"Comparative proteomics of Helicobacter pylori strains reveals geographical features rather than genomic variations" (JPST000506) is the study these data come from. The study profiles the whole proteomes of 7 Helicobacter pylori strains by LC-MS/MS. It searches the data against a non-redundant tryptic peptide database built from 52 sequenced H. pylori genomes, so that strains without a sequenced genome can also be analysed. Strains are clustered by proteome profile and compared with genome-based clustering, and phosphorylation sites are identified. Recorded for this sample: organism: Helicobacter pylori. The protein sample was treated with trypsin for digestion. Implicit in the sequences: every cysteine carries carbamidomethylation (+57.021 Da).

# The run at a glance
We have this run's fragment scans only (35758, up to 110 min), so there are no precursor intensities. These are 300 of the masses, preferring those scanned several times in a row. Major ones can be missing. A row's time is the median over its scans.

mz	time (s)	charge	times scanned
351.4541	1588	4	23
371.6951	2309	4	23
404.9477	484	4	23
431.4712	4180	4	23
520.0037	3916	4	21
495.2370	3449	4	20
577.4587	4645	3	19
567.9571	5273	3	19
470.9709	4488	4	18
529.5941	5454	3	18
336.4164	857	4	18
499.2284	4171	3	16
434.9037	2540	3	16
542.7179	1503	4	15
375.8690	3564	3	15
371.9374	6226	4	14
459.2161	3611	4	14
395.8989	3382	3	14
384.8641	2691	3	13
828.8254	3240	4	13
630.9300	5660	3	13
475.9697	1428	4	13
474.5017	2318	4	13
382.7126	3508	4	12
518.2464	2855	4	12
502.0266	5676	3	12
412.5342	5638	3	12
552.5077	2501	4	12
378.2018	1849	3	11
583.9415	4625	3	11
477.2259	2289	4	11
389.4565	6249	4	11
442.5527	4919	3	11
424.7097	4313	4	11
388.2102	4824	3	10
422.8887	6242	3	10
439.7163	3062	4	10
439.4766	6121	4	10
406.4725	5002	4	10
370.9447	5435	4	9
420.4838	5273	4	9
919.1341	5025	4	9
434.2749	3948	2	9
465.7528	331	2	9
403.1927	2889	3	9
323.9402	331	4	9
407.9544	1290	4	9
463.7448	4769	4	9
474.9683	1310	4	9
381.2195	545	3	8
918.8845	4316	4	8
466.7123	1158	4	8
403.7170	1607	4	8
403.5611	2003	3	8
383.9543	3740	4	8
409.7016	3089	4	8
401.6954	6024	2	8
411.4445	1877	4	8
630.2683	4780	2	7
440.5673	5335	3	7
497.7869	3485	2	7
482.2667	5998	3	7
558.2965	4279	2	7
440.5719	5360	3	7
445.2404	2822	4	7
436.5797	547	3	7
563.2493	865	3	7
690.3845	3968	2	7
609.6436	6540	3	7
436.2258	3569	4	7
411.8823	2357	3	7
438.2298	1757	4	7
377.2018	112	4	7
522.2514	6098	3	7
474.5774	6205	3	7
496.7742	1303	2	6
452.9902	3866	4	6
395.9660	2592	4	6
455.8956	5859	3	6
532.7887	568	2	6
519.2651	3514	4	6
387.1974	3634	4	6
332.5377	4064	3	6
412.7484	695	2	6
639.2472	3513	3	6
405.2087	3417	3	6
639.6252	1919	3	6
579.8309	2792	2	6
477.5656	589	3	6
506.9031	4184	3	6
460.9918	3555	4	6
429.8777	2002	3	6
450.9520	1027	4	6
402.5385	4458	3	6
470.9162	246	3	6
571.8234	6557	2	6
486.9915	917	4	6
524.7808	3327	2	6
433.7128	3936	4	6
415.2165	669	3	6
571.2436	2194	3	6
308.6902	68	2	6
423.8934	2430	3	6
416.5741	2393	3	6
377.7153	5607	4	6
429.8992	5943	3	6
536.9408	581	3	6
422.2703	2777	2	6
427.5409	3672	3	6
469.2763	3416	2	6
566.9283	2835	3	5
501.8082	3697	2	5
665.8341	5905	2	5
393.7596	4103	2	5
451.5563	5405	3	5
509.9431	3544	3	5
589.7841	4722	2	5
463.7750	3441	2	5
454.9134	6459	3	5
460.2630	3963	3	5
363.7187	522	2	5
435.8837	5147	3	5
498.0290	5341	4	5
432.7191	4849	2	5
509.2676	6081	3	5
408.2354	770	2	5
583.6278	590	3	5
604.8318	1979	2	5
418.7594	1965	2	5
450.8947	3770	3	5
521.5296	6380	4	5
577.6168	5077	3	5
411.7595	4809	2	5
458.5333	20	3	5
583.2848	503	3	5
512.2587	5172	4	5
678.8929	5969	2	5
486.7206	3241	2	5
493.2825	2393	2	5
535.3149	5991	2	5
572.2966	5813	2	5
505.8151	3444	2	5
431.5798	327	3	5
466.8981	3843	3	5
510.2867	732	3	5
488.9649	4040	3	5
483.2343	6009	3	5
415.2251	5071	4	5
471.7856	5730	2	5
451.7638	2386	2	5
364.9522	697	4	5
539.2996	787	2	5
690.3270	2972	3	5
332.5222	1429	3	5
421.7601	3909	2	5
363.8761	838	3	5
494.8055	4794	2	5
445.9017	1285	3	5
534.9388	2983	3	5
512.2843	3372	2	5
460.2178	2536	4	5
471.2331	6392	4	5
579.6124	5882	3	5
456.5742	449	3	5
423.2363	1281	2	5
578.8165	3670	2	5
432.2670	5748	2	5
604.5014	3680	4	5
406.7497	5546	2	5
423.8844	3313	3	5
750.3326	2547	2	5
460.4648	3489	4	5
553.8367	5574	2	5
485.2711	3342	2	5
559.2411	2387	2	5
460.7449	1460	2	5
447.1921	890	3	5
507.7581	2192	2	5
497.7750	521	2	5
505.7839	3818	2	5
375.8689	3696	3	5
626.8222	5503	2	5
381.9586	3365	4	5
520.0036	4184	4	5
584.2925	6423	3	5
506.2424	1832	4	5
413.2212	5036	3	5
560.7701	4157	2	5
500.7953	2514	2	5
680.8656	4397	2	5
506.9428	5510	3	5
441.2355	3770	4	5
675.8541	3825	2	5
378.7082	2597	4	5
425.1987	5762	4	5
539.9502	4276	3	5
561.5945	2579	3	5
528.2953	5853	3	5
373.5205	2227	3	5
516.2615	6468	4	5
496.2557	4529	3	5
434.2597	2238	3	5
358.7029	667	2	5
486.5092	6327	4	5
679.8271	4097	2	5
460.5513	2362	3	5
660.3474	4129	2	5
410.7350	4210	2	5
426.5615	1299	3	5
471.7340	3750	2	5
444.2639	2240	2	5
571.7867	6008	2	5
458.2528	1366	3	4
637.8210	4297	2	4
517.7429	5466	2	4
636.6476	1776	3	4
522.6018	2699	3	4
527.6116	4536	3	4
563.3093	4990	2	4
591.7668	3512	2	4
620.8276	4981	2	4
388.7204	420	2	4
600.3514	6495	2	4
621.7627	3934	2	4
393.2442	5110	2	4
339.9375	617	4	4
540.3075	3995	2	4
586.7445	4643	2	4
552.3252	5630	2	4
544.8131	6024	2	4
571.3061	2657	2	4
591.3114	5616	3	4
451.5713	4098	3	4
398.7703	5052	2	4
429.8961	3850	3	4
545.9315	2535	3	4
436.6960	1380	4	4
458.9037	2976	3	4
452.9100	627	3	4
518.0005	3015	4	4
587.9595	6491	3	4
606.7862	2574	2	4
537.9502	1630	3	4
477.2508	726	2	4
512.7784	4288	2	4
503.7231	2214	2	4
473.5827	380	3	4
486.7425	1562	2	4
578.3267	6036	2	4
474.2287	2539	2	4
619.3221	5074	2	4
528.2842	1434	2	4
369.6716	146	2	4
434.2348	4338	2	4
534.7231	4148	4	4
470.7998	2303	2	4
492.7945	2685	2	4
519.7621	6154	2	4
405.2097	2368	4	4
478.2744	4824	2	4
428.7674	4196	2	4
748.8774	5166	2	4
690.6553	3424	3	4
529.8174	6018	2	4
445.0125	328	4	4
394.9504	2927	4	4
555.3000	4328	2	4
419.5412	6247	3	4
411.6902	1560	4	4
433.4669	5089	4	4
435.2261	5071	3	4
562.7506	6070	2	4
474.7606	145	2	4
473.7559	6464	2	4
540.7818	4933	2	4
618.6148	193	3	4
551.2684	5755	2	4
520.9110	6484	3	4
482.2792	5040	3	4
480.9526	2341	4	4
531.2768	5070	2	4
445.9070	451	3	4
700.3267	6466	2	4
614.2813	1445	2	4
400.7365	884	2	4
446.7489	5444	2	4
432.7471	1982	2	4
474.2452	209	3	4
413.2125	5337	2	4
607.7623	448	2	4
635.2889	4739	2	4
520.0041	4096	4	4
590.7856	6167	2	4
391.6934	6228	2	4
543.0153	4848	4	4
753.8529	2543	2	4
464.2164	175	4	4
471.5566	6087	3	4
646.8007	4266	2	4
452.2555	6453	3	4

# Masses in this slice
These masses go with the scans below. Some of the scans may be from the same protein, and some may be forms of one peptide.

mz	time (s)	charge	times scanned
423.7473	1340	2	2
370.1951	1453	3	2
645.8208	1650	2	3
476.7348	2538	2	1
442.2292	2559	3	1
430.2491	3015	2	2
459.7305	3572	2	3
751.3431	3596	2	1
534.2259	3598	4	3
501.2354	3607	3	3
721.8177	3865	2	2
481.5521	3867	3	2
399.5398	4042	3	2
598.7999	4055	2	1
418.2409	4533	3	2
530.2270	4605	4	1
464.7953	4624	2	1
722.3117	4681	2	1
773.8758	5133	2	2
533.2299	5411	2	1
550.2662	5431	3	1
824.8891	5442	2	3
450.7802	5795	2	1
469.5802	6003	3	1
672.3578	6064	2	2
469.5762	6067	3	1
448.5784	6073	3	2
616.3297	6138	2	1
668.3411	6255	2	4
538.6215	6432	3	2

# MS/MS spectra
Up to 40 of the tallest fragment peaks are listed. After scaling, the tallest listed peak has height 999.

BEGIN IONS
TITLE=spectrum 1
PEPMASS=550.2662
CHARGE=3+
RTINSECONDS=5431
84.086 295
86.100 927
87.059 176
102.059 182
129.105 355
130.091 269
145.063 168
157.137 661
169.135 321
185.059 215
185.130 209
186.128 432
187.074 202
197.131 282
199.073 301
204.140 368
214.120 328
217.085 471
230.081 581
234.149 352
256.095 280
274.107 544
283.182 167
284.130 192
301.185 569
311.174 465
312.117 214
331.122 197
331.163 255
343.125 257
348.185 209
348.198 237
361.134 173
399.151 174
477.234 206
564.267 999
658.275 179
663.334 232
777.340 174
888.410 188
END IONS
Peptide candidates:
* ALSGESMPVNVSENSK	90%
From: Cadmium, zinc and cobalt-transporting ATPase (cadA, Q59465)
Assignments: y2 (234.149); y4 (477.234); y5 (564.267); y6 (663.334); b2 (185.130); y1-H2O (129.105); y3-NH3 (331.163); b4-H2O (311.174); a2 (157.137); int. SGE-H2O (256.095); int. SGE (274.107)

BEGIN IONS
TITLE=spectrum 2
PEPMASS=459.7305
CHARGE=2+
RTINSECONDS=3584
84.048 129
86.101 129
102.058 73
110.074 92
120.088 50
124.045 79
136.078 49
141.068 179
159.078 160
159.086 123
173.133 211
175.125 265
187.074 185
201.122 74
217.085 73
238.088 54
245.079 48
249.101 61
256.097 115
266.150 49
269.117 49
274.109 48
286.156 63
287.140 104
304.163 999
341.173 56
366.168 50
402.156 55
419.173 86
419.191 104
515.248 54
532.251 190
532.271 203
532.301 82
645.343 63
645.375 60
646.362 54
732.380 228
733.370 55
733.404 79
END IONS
Peptide candidates:
* GESLLDER	98%
From: Cadmium, zinc and cobalt-transporting ATPase (cadA, Q59465)
Assignments: y2 (304.163); y3 (419.191); y4 (532.271); y6 (732.380); b2 (187.074); b3 (274.109); y2-H2O (286.156); y2-NH3 (287.140); y3-NH3 (402.156); y4-NH3 (515.248); b3-H2O (256.097); a2 (159.078); int. ES (217.085); int. DE (245.079)

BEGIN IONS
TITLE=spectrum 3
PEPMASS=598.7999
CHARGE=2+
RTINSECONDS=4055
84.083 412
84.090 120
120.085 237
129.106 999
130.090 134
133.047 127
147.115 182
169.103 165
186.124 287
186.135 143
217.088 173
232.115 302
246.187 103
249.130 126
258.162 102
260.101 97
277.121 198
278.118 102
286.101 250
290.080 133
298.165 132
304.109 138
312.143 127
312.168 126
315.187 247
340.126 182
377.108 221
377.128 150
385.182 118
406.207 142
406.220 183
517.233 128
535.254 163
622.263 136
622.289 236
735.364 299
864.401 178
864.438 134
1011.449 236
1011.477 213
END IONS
Peptide candidates:
* GKFEISECVK	99%
From: Chaperone protein HtpG (htpG, P56116)
Assignments: y1 (147.115); y3 (406.207); y4 (535.254); y5 (622.289); y6 (735.364); y7 (864.401); y8 (1011.477); b2 (186.124); b3-H2O (315.187); b9-NH3^2+ (517.233)

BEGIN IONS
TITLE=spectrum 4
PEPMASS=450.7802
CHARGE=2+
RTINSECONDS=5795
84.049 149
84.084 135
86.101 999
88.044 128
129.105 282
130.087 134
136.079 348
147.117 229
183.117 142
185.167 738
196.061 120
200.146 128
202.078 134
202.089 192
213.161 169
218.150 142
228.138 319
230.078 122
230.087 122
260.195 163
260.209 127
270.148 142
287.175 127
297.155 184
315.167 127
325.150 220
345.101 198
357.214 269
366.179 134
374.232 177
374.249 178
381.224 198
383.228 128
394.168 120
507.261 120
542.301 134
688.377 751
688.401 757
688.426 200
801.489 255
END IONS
Peptide candidates:
* VLGGSLNLK	98%
From: Cadmium, zinc and cobalt-transporting ATPase (cadA, Q59465)
Assignments: y2 (260.195); y3 (374.232); y7 (688.401); y8 (801.489); b2 (213.161); y1-NH3 (130.087); y3-NH3 (357.214); a2 (185.167); int. SLN-H2O (297.155); int. SLN (315.167)

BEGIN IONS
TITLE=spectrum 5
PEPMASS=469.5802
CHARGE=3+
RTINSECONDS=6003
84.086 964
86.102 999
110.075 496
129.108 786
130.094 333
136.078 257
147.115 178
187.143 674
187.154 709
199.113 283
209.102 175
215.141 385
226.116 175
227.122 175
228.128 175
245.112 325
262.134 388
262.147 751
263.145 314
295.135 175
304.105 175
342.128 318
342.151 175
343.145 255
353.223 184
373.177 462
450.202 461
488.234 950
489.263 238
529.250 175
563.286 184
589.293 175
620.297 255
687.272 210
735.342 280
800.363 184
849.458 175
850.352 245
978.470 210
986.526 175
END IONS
Peptide candidates:
* TLTIKDN[+0.9840]GIGMDK	95%
From: Chaperone protein HtpG (htpG, P56116)
Assignments: y1 (147.115); y4 (450.202); y5 (563.286); y6 (620.297); y7 (735.342); y8 (850.352); y9 (978.470); b2 (215.141); y2-NH3 (245.112); a2 (187.143)

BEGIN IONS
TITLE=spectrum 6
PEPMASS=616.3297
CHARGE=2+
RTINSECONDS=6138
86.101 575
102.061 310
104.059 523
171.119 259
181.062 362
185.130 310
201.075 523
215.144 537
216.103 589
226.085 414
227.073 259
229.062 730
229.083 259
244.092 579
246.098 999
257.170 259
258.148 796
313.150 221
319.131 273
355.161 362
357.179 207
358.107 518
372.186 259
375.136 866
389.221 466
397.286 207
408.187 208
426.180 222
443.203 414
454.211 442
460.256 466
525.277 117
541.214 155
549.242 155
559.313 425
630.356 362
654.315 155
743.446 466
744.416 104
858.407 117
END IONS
Peptide candidates:
* MNEIIAVANQK as its M+1 isotope	99%
From: ParA family protein (F7218_06270, A0A1Q2PBS4)
Assignments: y3 (389.221); y4 (460.256); y5 (559.313); y6 (630.356); y7 (743.446); b3 (375.136); y2-NH3 (258.148); y3-NH3 (372.186); b2-NH3 (229.062); b3-NH3 (358.107); b6-H2O (654.315); int. NEI (357.179); int. IIAV (397.286)

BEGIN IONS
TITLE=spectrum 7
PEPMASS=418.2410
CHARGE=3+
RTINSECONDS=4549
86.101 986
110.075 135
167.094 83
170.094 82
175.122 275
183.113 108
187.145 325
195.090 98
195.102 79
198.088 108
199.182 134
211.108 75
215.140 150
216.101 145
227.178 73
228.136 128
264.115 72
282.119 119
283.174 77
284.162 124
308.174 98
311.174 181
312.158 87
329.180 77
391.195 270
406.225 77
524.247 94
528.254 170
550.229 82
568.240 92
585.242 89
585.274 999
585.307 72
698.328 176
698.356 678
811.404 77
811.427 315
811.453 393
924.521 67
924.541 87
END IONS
Peptide candidates:
* INTLLIGHSER	99%
From: Triosephosphate isomerase (tpiA, A0A7K1NY68)
Assignments: y1 (175.122); y3 (391.195); y4 (528.254); y5 (585.274); y6 (698.356); y7 (811.453); y7^2+ (406.225); y8 (924.521); b2 (228.136); b3 (329.180); y5-NH3 (568.240); b2-NH3 (211.108); b3-H2O (311.174); b3-NH3 (312.158); int. TL-CO (187.145); int. TL (215.140); int. GHS (282.119); int. IGH (308.174)

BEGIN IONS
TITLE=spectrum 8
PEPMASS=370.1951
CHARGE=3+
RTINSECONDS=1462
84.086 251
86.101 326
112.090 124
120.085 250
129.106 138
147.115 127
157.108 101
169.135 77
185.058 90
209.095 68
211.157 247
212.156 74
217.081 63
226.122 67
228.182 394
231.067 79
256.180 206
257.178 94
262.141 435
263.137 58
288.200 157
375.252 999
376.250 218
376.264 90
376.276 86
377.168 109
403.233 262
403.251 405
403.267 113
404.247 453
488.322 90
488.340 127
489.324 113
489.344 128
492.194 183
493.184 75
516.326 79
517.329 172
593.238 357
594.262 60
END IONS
Peptide candidates:
* RVFITDDDK	99%
From: Chaperone protein HtpG (htpG, P56116)
Assignments: y1 (147.115); y2 (262.141); y3 (377.168); y4 (492.194); y5 (593.238); b2 (256.180); b3 (403.251); b4 (516.326); a2 (228.182); a3 (375.252); a4 (488.340)

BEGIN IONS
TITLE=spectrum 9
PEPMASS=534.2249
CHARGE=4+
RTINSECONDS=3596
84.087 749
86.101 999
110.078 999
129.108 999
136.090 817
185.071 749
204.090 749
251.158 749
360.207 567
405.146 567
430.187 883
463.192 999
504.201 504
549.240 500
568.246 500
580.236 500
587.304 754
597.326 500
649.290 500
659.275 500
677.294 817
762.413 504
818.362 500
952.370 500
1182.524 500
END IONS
Peptide candidates:
* M[+15.9949]QEYHIHNLDCPDCASK	90%
From: Cadmium, zinc and cobalt-transporting ATPase (cadA, Q59465)
Assignments: y5 (580.236); y6 (677.294); b3 (405.146); b6 (818.362); b9 (1182.524); b10^2+ (649.290); y6-H2O (659.275)

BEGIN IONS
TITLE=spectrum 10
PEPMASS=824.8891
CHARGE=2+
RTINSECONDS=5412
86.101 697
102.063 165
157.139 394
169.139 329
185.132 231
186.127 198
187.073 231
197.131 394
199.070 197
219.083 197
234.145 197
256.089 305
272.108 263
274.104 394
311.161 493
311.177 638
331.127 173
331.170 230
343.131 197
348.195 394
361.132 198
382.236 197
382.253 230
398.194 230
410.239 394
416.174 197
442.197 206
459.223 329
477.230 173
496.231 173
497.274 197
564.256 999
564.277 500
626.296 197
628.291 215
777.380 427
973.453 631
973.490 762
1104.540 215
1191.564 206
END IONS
Same neutral mass as scan 1, in a different charge state and at about the same time. Recurring here: that scan's y2, y4 and y5.
Peptide candidates:
* ALSGESMPVNVSENSK	90%
From: Cadmium, zinc and cobalt-transporting ATPase (cadA, Q59465)
Assignments: y2 (234.145); y4 (477.230); y5 (564.256); y7 (777.380); y9 (973.490); y10 (1104.540); y11 (1191.564); y4-H2O (459.223); b4-H2O (311.177); int. SGE (274.104); int. SEN (331.127); int. PVNV (410.239); int. PVNVS (497.274)

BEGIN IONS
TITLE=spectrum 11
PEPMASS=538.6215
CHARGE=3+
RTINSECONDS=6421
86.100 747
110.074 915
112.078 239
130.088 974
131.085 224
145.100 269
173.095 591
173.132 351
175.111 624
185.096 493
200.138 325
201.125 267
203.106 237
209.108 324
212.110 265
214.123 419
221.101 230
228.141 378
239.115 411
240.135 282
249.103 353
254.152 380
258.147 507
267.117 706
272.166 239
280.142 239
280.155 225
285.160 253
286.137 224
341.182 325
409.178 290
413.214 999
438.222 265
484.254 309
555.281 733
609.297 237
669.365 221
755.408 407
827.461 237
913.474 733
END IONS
Peptide candidates:
* TTTAVNLSASLAAHEK	90%
From: a variant or close relative of ParA family protein (F7218_06270, A0A1Q2PBS4)
Assignments: y3 (413.214); y4 (484.254); y5 (555.281); y7 (755.408); y9 (913.474); b2 (203.106); y1-NH3 (130.088); y2-H2O (258.147); b2-H2O (185.096); b3-H2O (286.137); a2 (175.111); int. LS (201.125); int. AAH (280.142); H immonium (110.074)

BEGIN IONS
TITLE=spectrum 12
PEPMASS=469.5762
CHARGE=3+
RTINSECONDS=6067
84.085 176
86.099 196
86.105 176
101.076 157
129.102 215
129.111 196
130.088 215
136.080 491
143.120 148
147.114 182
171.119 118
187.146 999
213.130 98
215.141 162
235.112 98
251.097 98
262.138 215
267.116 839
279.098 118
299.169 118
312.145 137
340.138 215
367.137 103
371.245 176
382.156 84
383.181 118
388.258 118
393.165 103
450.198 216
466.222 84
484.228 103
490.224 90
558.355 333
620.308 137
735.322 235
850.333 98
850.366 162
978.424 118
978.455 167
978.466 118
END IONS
Same precursor as scan 5. Shared peaks include scan 5's b2, y1, y4, y6, y8 and y9.
Peptide candidates:
* TLTIKDN[+0.9840]GIGMDK	98%
From: Chaperone protein HtpG (htpG, P56116)
Assignments: y1 (147.114); y2 (262.138); y4 (450.198); y6 (620.308); y7 (735.322); y8 (850.366); y9 (978.455); b2 (215.141); y1-H2O (129.102); y1-NH3 (130.088); a2 (187.146); L/I immonium (86.099)

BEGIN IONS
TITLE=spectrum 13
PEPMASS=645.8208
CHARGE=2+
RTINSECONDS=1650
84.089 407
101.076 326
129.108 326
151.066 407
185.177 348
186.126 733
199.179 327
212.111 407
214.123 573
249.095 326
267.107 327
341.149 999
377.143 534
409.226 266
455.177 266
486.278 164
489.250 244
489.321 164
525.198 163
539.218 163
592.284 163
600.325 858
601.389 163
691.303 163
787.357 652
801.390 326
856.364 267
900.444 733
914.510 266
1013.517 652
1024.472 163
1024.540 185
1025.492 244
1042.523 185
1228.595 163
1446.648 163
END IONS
Peptide candidates:
* TM[+15.9949]QLSNPNEIK	90%
From: Large ribosomal subunit protein uL29 (rpmC, A0A0B2ES87)
Assignments: y5 (600.325); y7 (801.390); y8 (914.510); b2 (249.095); b3 (377.143); b6 (691.303); y9-H2O (1024.540)

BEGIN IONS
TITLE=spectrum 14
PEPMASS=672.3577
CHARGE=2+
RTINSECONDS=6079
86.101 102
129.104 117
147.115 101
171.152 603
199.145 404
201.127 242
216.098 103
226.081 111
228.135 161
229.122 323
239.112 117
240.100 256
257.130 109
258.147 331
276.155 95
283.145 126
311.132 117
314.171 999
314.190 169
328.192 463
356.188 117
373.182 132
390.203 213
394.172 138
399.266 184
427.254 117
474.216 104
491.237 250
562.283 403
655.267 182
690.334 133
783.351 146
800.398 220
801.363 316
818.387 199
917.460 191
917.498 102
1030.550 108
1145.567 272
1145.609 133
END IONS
Peptide candidates:
* VVDLVQQATNEK	99%
From: Cadmium, zinc and cobalt-transporting ATPase (cadA, Q59465)
Assignments: y1 (147.115); y2 (276.155); y3 (390.203); y4 (491.237); y5 (562.283); y6 (690.334); y7 (818.387); y8 (917.460); y9 (1030.550); y10 (1145.567); b2 (199.145); b3 (314.171); b4 (427.254); y2-H2O (258.147); y4-NH3 (474.216); y7-H2O (800.398); y7-NH3 (801.363); a2 (171.152); int. TN (216.098); int. VQ (228.135)

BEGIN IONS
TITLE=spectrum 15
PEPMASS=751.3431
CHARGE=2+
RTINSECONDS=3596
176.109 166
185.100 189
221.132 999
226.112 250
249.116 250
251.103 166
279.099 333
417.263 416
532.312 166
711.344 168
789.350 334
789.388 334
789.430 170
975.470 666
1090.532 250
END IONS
Peptide candidates:
* TFYDSVQDENKR	90%
From: ParA family protein (F7218_06270, A0A1Q2PBS4)
Assignments: y3 (417.263); y6 (789.388); y8 (975.470); y9 (1090.532); a2 (221.132); int. YD-CO (251.103); int. YD (279.099)

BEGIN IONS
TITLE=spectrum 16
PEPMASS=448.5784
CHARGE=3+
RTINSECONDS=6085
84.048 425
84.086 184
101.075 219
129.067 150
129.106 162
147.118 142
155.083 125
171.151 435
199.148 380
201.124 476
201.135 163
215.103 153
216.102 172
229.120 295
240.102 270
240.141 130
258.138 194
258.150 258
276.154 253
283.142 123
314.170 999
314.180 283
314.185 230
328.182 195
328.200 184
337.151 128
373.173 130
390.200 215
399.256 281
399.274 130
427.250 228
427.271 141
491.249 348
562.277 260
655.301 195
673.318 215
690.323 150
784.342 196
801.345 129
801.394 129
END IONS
The same neutral mass as scan 14, at another charge and at about the same time. The peaks in common include that scan's b3, b4, y2, y3, y4 and y5.
Peptide candidates:
* VVDLVQQATNEK	99%
From: Cadmium, zinc and cobalt-transporting ATPase (cadA, Q59465)
Assignments: y2 (276.154); y3 (390.200); y4 (491.249); y5 (562.277); b3 (314.170); b4 (427.250); y3-NH3 (373.173); y6-NH3 (673.318); a2 (171.151); a4 (399.256); int. VDL (328.182)

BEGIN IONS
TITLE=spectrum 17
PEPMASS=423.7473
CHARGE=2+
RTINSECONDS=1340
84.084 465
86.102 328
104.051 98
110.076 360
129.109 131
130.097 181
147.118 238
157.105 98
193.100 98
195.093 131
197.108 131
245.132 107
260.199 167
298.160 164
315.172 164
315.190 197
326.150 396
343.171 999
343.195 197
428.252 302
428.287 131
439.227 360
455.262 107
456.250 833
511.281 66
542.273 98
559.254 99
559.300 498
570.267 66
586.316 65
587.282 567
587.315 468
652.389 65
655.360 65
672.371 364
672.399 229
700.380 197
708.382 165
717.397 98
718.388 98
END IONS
Peptide candidates:
* RGELMLK	75%
* something else	25%
From: ParA family protein (F7218_06270, A0A1Q2PBS4), if the peptide is right
Assignments: y2 (260.199); b3 (343.171); b4 (456.250); b6 (700.380); y6-H2O (672.371); b3-NH3 (326.150); b4-NH3 (439.227); b5-NH3 (570.267); a3 (315.172); M immonium (104.051)

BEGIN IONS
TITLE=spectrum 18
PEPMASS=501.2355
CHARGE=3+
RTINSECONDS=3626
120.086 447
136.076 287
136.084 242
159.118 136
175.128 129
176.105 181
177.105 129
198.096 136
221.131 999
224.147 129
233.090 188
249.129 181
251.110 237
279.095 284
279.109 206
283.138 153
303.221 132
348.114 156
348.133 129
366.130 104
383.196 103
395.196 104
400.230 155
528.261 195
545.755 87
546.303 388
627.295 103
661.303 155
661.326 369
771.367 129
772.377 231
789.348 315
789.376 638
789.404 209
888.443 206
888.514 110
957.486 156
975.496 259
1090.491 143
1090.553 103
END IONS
Peptide candidates:
* TFYDSVQDENKR	99%
From: ParA family protein (F7218_06270, A0A1Q2PBS4)
Assignments: y4 (546.303); y5 (661.326); y6 (789.376); y6^2+ (395.196); y7 (888.443); y8 (975.496); y9 (1090.491); y9^2+ (545.755); y10^2+ (627.295); y3-NH3 (400.230); y6-H2O (771.367); y8-H2O (957.486); a2 (221.131); int. YD (279.095); int. YDS (366.130); Y immonium (136.076)

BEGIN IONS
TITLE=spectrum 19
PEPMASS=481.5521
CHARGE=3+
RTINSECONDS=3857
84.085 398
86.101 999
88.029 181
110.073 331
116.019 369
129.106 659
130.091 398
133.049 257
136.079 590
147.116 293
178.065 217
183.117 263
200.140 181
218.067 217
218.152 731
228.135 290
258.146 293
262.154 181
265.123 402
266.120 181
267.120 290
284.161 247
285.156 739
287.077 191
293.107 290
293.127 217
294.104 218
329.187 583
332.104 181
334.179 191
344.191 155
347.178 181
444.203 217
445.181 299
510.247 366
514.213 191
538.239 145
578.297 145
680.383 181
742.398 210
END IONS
Peptide candidates:
* LNGCCASGLYEAK	90%
From: Carboxynorspermidine/carboxyspermidine decarboxylase (BIZ48_02560, A0A1Q9JAM9)
Assignments: y2 (218.152); y4 (510.247); b2 (228.135); b3 (285.156); b4 (445.181); y3-H2O (329.187); a2 (200.140); int. SGL (258.146); int. NGC (332.104); int. GLY (334.179)

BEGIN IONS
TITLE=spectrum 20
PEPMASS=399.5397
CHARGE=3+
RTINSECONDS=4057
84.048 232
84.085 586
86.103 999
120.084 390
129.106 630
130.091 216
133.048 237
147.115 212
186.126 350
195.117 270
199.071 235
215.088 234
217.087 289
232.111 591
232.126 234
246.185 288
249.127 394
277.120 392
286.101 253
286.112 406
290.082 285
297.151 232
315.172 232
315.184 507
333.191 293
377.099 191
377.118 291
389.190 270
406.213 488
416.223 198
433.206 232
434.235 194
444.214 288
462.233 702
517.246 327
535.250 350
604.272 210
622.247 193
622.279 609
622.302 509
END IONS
The same neutral mass as scan 3, at another charge and at about the same time. The peaks in common include scan 3's b2, y1, y3, y4 and y5.
Peptide candidates:
* GKFEISECVK	99%
From: Chaperone protein HtpG (htpG, P56116)
Assignments: y1 (147.115); y2 (246.185); y3 (406.213); y4 (535.250); y5 (622.279); b2 (186.126); b3 (333.191); b4 (462.233); y3-NH3 (389.190); y4-H2O (517.246); y5-H2O (604.272); b3-H2O (315.184); F immonium (120.084)

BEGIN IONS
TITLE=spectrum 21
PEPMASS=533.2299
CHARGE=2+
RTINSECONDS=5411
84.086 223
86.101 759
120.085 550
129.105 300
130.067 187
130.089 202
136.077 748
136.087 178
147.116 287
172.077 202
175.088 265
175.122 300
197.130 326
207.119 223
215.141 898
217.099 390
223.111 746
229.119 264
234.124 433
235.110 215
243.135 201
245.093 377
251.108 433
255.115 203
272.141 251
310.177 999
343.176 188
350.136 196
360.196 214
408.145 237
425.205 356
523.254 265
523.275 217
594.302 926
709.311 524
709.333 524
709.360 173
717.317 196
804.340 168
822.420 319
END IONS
Peptide candidates:
* NFSYEDYK	99%
From: Carboxynorspermidine/carboxyspermidine decarboxylase (BIZ48_02560, A0A1Q9JAM9)
Assignments: y1 (147.116); y2 (310.177); y3 (425.205); y5 (717.317); y6 (804.340); y1-NH3 (130.089); b2-NH3 (245.093); a2 (234.124); int. YED (408.145); Y immonium (136.077)

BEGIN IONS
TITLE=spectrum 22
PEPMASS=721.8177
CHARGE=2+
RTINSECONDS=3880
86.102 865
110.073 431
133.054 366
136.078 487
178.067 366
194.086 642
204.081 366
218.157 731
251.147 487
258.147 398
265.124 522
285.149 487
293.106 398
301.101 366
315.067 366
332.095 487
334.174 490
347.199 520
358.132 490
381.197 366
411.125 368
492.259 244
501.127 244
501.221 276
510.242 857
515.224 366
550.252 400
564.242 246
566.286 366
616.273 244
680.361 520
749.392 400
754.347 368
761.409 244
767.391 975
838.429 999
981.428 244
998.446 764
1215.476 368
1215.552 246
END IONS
Peptide candidates:
* LNGCCASGLYEAK	90%
From: Carboxynorspermidine/carboxyspermidine decarboxylase (BIZ48_02560, A0A1Q9JAM9)
Assignments: y6 (680.361); y7 (767.391); y8 (838.429); y9 (998.446); y9-NH3 (981.428); int. GLY (334.174); Y immonium (136.078)

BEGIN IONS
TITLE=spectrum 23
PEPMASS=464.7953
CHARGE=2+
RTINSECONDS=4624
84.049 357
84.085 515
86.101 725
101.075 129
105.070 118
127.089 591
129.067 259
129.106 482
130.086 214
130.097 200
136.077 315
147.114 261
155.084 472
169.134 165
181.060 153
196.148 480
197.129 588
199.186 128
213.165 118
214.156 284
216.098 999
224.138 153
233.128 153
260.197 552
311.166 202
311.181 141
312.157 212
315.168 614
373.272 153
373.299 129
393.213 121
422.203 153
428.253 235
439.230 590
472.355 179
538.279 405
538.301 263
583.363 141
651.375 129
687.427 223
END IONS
Peptide candidates:
* QISQVILK	95%
From: ParA family protein (F7218_06270, A0A1Q2PBS4)
Assignments: y1 (147.114); y2 (260.197); y4 (472.355); y6 (687.427); y1-NH3 (130.086); b2-H2O (224.138); b3-H2O (311.166); b3-NH3 (312.157); b4-H2O (439.230); b5-H2O (538.301); b6-H2O (651.375); a2 (214.156); int. SQV (315.168); int. ISQV (428.253)

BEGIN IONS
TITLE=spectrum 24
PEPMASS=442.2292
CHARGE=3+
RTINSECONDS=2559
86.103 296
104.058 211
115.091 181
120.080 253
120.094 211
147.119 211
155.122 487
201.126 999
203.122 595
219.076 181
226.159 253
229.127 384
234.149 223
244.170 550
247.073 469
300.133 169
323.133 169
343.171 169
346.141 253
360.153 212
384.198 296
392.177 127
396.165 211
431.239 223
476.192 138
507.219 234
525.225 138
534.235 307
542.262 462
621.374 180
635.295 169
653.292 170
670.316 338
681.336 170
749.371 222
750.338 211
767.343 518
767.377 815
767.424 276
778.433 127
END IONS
Peptide candidates:
* VMDIVPQNGHSK	90%
From: a variant or close relative of Cadmium, zinc and cobalt-transporting ATPase (cadA, Q59465)
Assignments: y2 (234.149); y5 (542.262); y6 (670.316); y7 (767.377); y7^2+ (384.198); b3 (346.141); y6-NH3 (653.292); y7-H2O (749.371); y7-NH3 (750.338); a2 (203.122); int. PQNGH (534.235)

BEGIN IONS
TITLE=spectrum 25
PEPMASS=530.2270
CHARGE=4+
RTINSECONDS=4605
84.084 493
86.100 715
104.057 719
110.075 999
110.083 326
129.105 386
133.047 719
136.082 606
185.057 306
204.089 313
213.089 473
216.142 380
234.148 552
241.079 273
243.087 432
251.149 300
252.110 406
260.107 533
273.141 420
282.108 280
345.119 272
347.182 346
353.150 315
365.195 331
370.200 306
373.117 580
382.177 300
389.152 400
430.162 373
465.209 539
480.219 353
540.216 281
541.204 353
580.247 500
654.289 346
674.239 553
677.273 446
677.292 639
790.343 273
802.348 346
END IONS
Compared with scan 9, the neutral mass is about 15.99 Da lighter. Shared peaks include scan 9's y5 and y6. Moved by the same mass: that scan's b3 to 389.152.
Peptide candidates:
* MQEYHIHNLDCPDCASK	90%
From: Cadmium, zinc and cobalt-transporting ATPase (cadA, Q59465)
Assignments: y2 (234.148); y4 (465.209); y5 (580.247); y6 (677.292); b2 (260.107); b3 (389.152); b6 (802.348); y5-NH3^2+ (282.108); int. IHN (365.195); int. DCP (373.117); int. HNLD (480.219)

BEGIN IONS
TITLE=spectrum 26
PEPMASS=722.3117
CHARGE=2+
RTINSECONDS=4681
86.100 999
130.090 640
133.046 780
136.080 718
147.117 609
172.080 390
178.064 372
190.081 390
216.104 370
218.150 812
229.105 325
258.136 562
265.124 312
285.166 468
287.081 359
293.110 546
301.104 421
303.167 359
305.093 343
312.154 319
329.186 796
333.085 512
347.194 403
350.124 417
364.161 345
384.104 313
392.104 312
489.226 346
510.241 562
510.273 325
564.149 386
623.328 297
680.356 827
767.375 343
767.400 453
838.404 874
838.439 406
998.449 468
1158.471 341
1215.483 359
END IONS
Against scan 22, this peptide measures about 0.99 Da heavier. Recurring here: scan 22's y6, y7, y8 and y9.
Peptide candidates:
* LN[+0.9840]GCCASGLYEAK	98%
From: Carboxynorspermidine/carboxyspermidine decarboxylase (BIZ48_02560, A0A1Q9JAM9)
Assignments: y2 (218.150); y3 (347.194); y5 (623.328); y6 (680.356); y7 (767.400); y8 (838.439); y9 (998.449); y10 (1158.471); y3-H2O (329.186); int. N[+0.9840]GC (333.085); int. CCA (392.104)

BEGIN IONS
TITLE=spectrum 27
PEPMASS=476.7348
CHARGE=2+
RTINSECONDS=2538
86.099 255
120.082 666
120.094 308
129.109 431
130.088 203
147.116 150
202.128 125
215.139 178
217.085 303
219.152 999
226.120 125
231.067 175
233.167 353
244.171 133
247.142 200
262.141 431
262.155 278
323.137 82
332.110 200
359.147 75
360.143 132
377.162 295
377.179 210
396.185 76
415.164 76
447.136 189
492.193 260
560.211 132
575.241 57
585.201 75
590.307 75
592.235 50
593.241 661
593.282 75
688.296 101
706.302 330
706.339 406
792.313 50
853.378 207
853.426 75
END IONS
Compared with scan 8, the neutral mass is about 156.11 Da lighter. The peaks in common include that scan's y2, y3, y4 and y5. Moved by the same mass: that scan's b3 to 247.142 (b2 here).
Peptide candidates:
* VFITDDDK	99%
From: Chaperone protein HtpG (htpG, P56116)
Assignments: y2 (262.141); y3 (377.162); y4 (492.193); y5 (593.241); y6 (706.339); y7 (853.378); b2 (247.142); y1-NH3 (130.088); y3-NH3 (360.143); y5-H2O (575.241); a2 (219.152); int. IT (215.139); int. TDD (332.110); int. TDDD (447.136); F immonium (120.082)

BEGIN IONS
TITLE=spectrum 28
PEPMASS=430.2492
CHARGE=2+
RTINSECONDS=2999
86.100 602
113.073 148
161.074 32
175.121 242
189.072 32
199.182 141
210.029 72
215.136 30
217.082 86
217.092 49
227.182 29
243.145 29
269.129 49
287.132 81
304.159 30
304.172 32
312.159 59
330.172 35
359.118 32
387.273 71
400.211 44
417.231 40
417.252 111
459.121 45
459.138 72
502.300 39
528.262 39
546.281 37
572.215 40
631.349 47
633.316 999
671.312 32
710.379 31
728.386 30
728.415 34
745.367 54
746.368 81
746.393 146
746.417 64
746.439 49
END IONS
Peptide candidates:
* ILSEIER	98%
From: Chaperone protein HtpG (htpG, P56116)
Assignments: y1 (175.121); y2 (304.159); y3 (417.252); y4 (546.281); y5 (633.316); y6 (746.393); y2-NH3 (287.132); y3-NH3 (400.211); y6-H2O (728.386); a2 (199.182); int. SE (217.082)

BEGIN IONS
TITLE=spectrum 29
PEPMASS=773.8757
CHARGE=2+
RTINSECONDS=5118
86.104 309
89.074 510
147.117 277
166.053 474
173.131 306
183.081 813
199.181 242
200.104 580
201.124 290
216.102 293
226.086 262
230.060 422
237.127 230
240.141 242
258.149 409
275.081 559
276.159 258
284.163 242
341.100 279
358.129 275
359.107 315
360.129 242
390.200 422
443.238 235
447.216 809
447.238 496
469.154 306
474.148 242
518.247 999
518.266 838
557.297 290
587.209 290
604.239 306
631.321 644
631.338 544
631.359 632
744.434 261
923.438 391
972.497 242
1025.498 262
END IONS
Peptide candidates:
* AQCNTDLIIAGNEK	99%
From: a variant or close relative of Cadmium, zinc and cobalt-transporting ATPase (cadA, Q59465)
Assignments: y2 (276.159); y3 (390.200); y4 (447.216); y5 (518.266); y6 (631.338); y7 (744.434); b2 (200.104); b3 (360.129); y2-H2O (258.149); b2-NH3 (183.081)

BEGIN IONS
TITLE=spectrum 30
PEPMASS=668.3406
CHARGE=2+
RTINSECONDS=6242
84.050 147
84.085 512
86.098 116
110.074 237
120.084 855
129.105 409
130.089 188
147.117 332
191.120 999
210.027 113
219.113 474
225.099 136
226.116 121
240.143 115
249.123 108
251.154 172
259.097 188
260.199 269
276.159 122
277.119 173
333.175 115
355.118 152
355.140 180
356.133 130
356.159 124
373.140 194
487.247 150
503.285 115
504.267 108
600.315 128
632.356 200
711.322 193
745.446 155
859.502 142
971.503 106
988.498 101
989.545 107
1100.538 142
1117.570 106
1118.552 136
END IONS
Peptide candidates:
* AFEENLKDEIK	99%
From: Chaperone protein HtpG (htpG, P56116)
Assignments: y2 (260.199); y4 (504.267); y5 (632.356); y6 (745.446); y7 (859.502); y9 (1117.570); b2 (219.113); y4-NH3 (487.247); y8-NH3 (971.503); y9-NH3 (1100.538); a2 (191.120); L/I immonium (86.098)

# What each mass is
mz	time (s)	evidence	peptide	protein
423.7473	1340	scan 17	RGELMLK (uncertain)	ParA family protein (A0A1Q2PBS4), if the peptide is right
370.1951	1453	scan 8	RVFITDDDK	htpG
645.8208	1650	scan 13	TM[+15.9949]QLSNPNEIK	rpmC
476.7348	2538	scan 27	VFITDDDK	htpG
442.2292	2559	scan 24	VMDIVPQNGHSK	a variant or close relative of cadA
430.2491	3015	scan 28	ILSEIER	htpG
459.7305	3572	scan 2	GESLLDER	cadA
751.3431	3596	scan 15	TFYDSVQDENKR	ParA family protein (A0A1Q2PBS4)
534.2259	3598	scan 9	M[+15.9949]QEYHIHNLDCPDCASK	cadA
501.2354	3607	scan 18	TFYDSVQDENKR	ParA family protein (A0A1Q2PBS4)
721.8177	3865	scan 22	LNGCCASGLYEAK	Carboxynorspermidine/carboxyspermidine decarboxylase (A0A1Q9JAM9)
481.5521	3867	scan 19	LNGCCASGLYEAK	Carboxynorspermidine/carboxyspermidine decarboxylase (A0A1Q9JAM9)
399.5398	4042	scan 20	GKFEISECVK	htpG
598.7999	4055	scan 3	GKFEISECVK	htpG
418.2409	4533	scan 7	INTLLIGHSER	tpiA
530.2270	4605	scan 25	MQEYHIHNLDCPDCASK	cadA
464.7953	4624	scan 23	QISQVILK	ParA family protein (A0A1Q2PBS4)
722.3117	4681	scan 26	LN[+0.9840]GCCASGLYEAK	Carboxynorspermidine/carboxyspermidine decarboxylase (A0A1Q9JAM9)
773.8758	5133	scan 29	AQCNTDLIIAGNEK	a variant or close relative of cadA
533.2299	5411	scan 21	NFSYEDYK	Carboxynorspermidine/carboxyspermidine decarboxylase (A0A1Q9JAM9)
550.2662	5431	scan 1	ALSGESMPVNVSENSK	cadA
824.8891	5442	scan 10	ALSGESMPVNVSENSK	cadA
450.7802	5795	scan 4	VLGGSLNLK	cadA
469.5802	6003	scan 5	TLTIKDN[+0.9840]GIGMDK	htpG
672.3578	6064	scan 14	VVDLVQQATNEK	cadA
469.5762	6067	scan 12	TLTIKDN[+0.9840]GIGMDK	htpG
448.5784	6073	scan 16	VVDLVQQATNEK	cadA
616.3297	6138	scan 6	MNEIIAVANQK as its M+1 isotope	ParA family protein (A0A1Q2PBS4)
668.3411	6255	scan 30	AFEENLKDEIK	htpG
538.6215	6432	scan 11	TTTAVNLSASLAAHEK	a variant or close relative of ParA family protein (A0A1Q2PBS4)

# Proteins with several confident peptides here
- Scans 1, 2, 4, 9, 10, 14, 16, 24, 25 and 29: 7 peptides of Cadmium, zinc and cobalt-transporting ATPase (cadA, Q59465) or of its close relatives.
- Scans 3, 5, 8, 12, 20, 27, 28 and 30: 6 peptides of Chaperone protein HtpG (htpG, P56116). These scans cover residues 74-86, 157-166, 308-316, 361-367 and 512-522 of its 621 residues.
- Scans 6, 11, 15, 18 and 23: 4 peptides of ParA family protein (F7218_06270, A0A1Q2PBS4) or of its close relatives. Scan 17 may belong here too.
- Scans 19, 21, 22 and 26: 2 peptides of Carboxynorspermidine/carboxyspermidine decarboxylase (BIZ48_02560, A0A1Q9JAM9). These scans cover residues 57-69 and 395-402 of its 405 residues.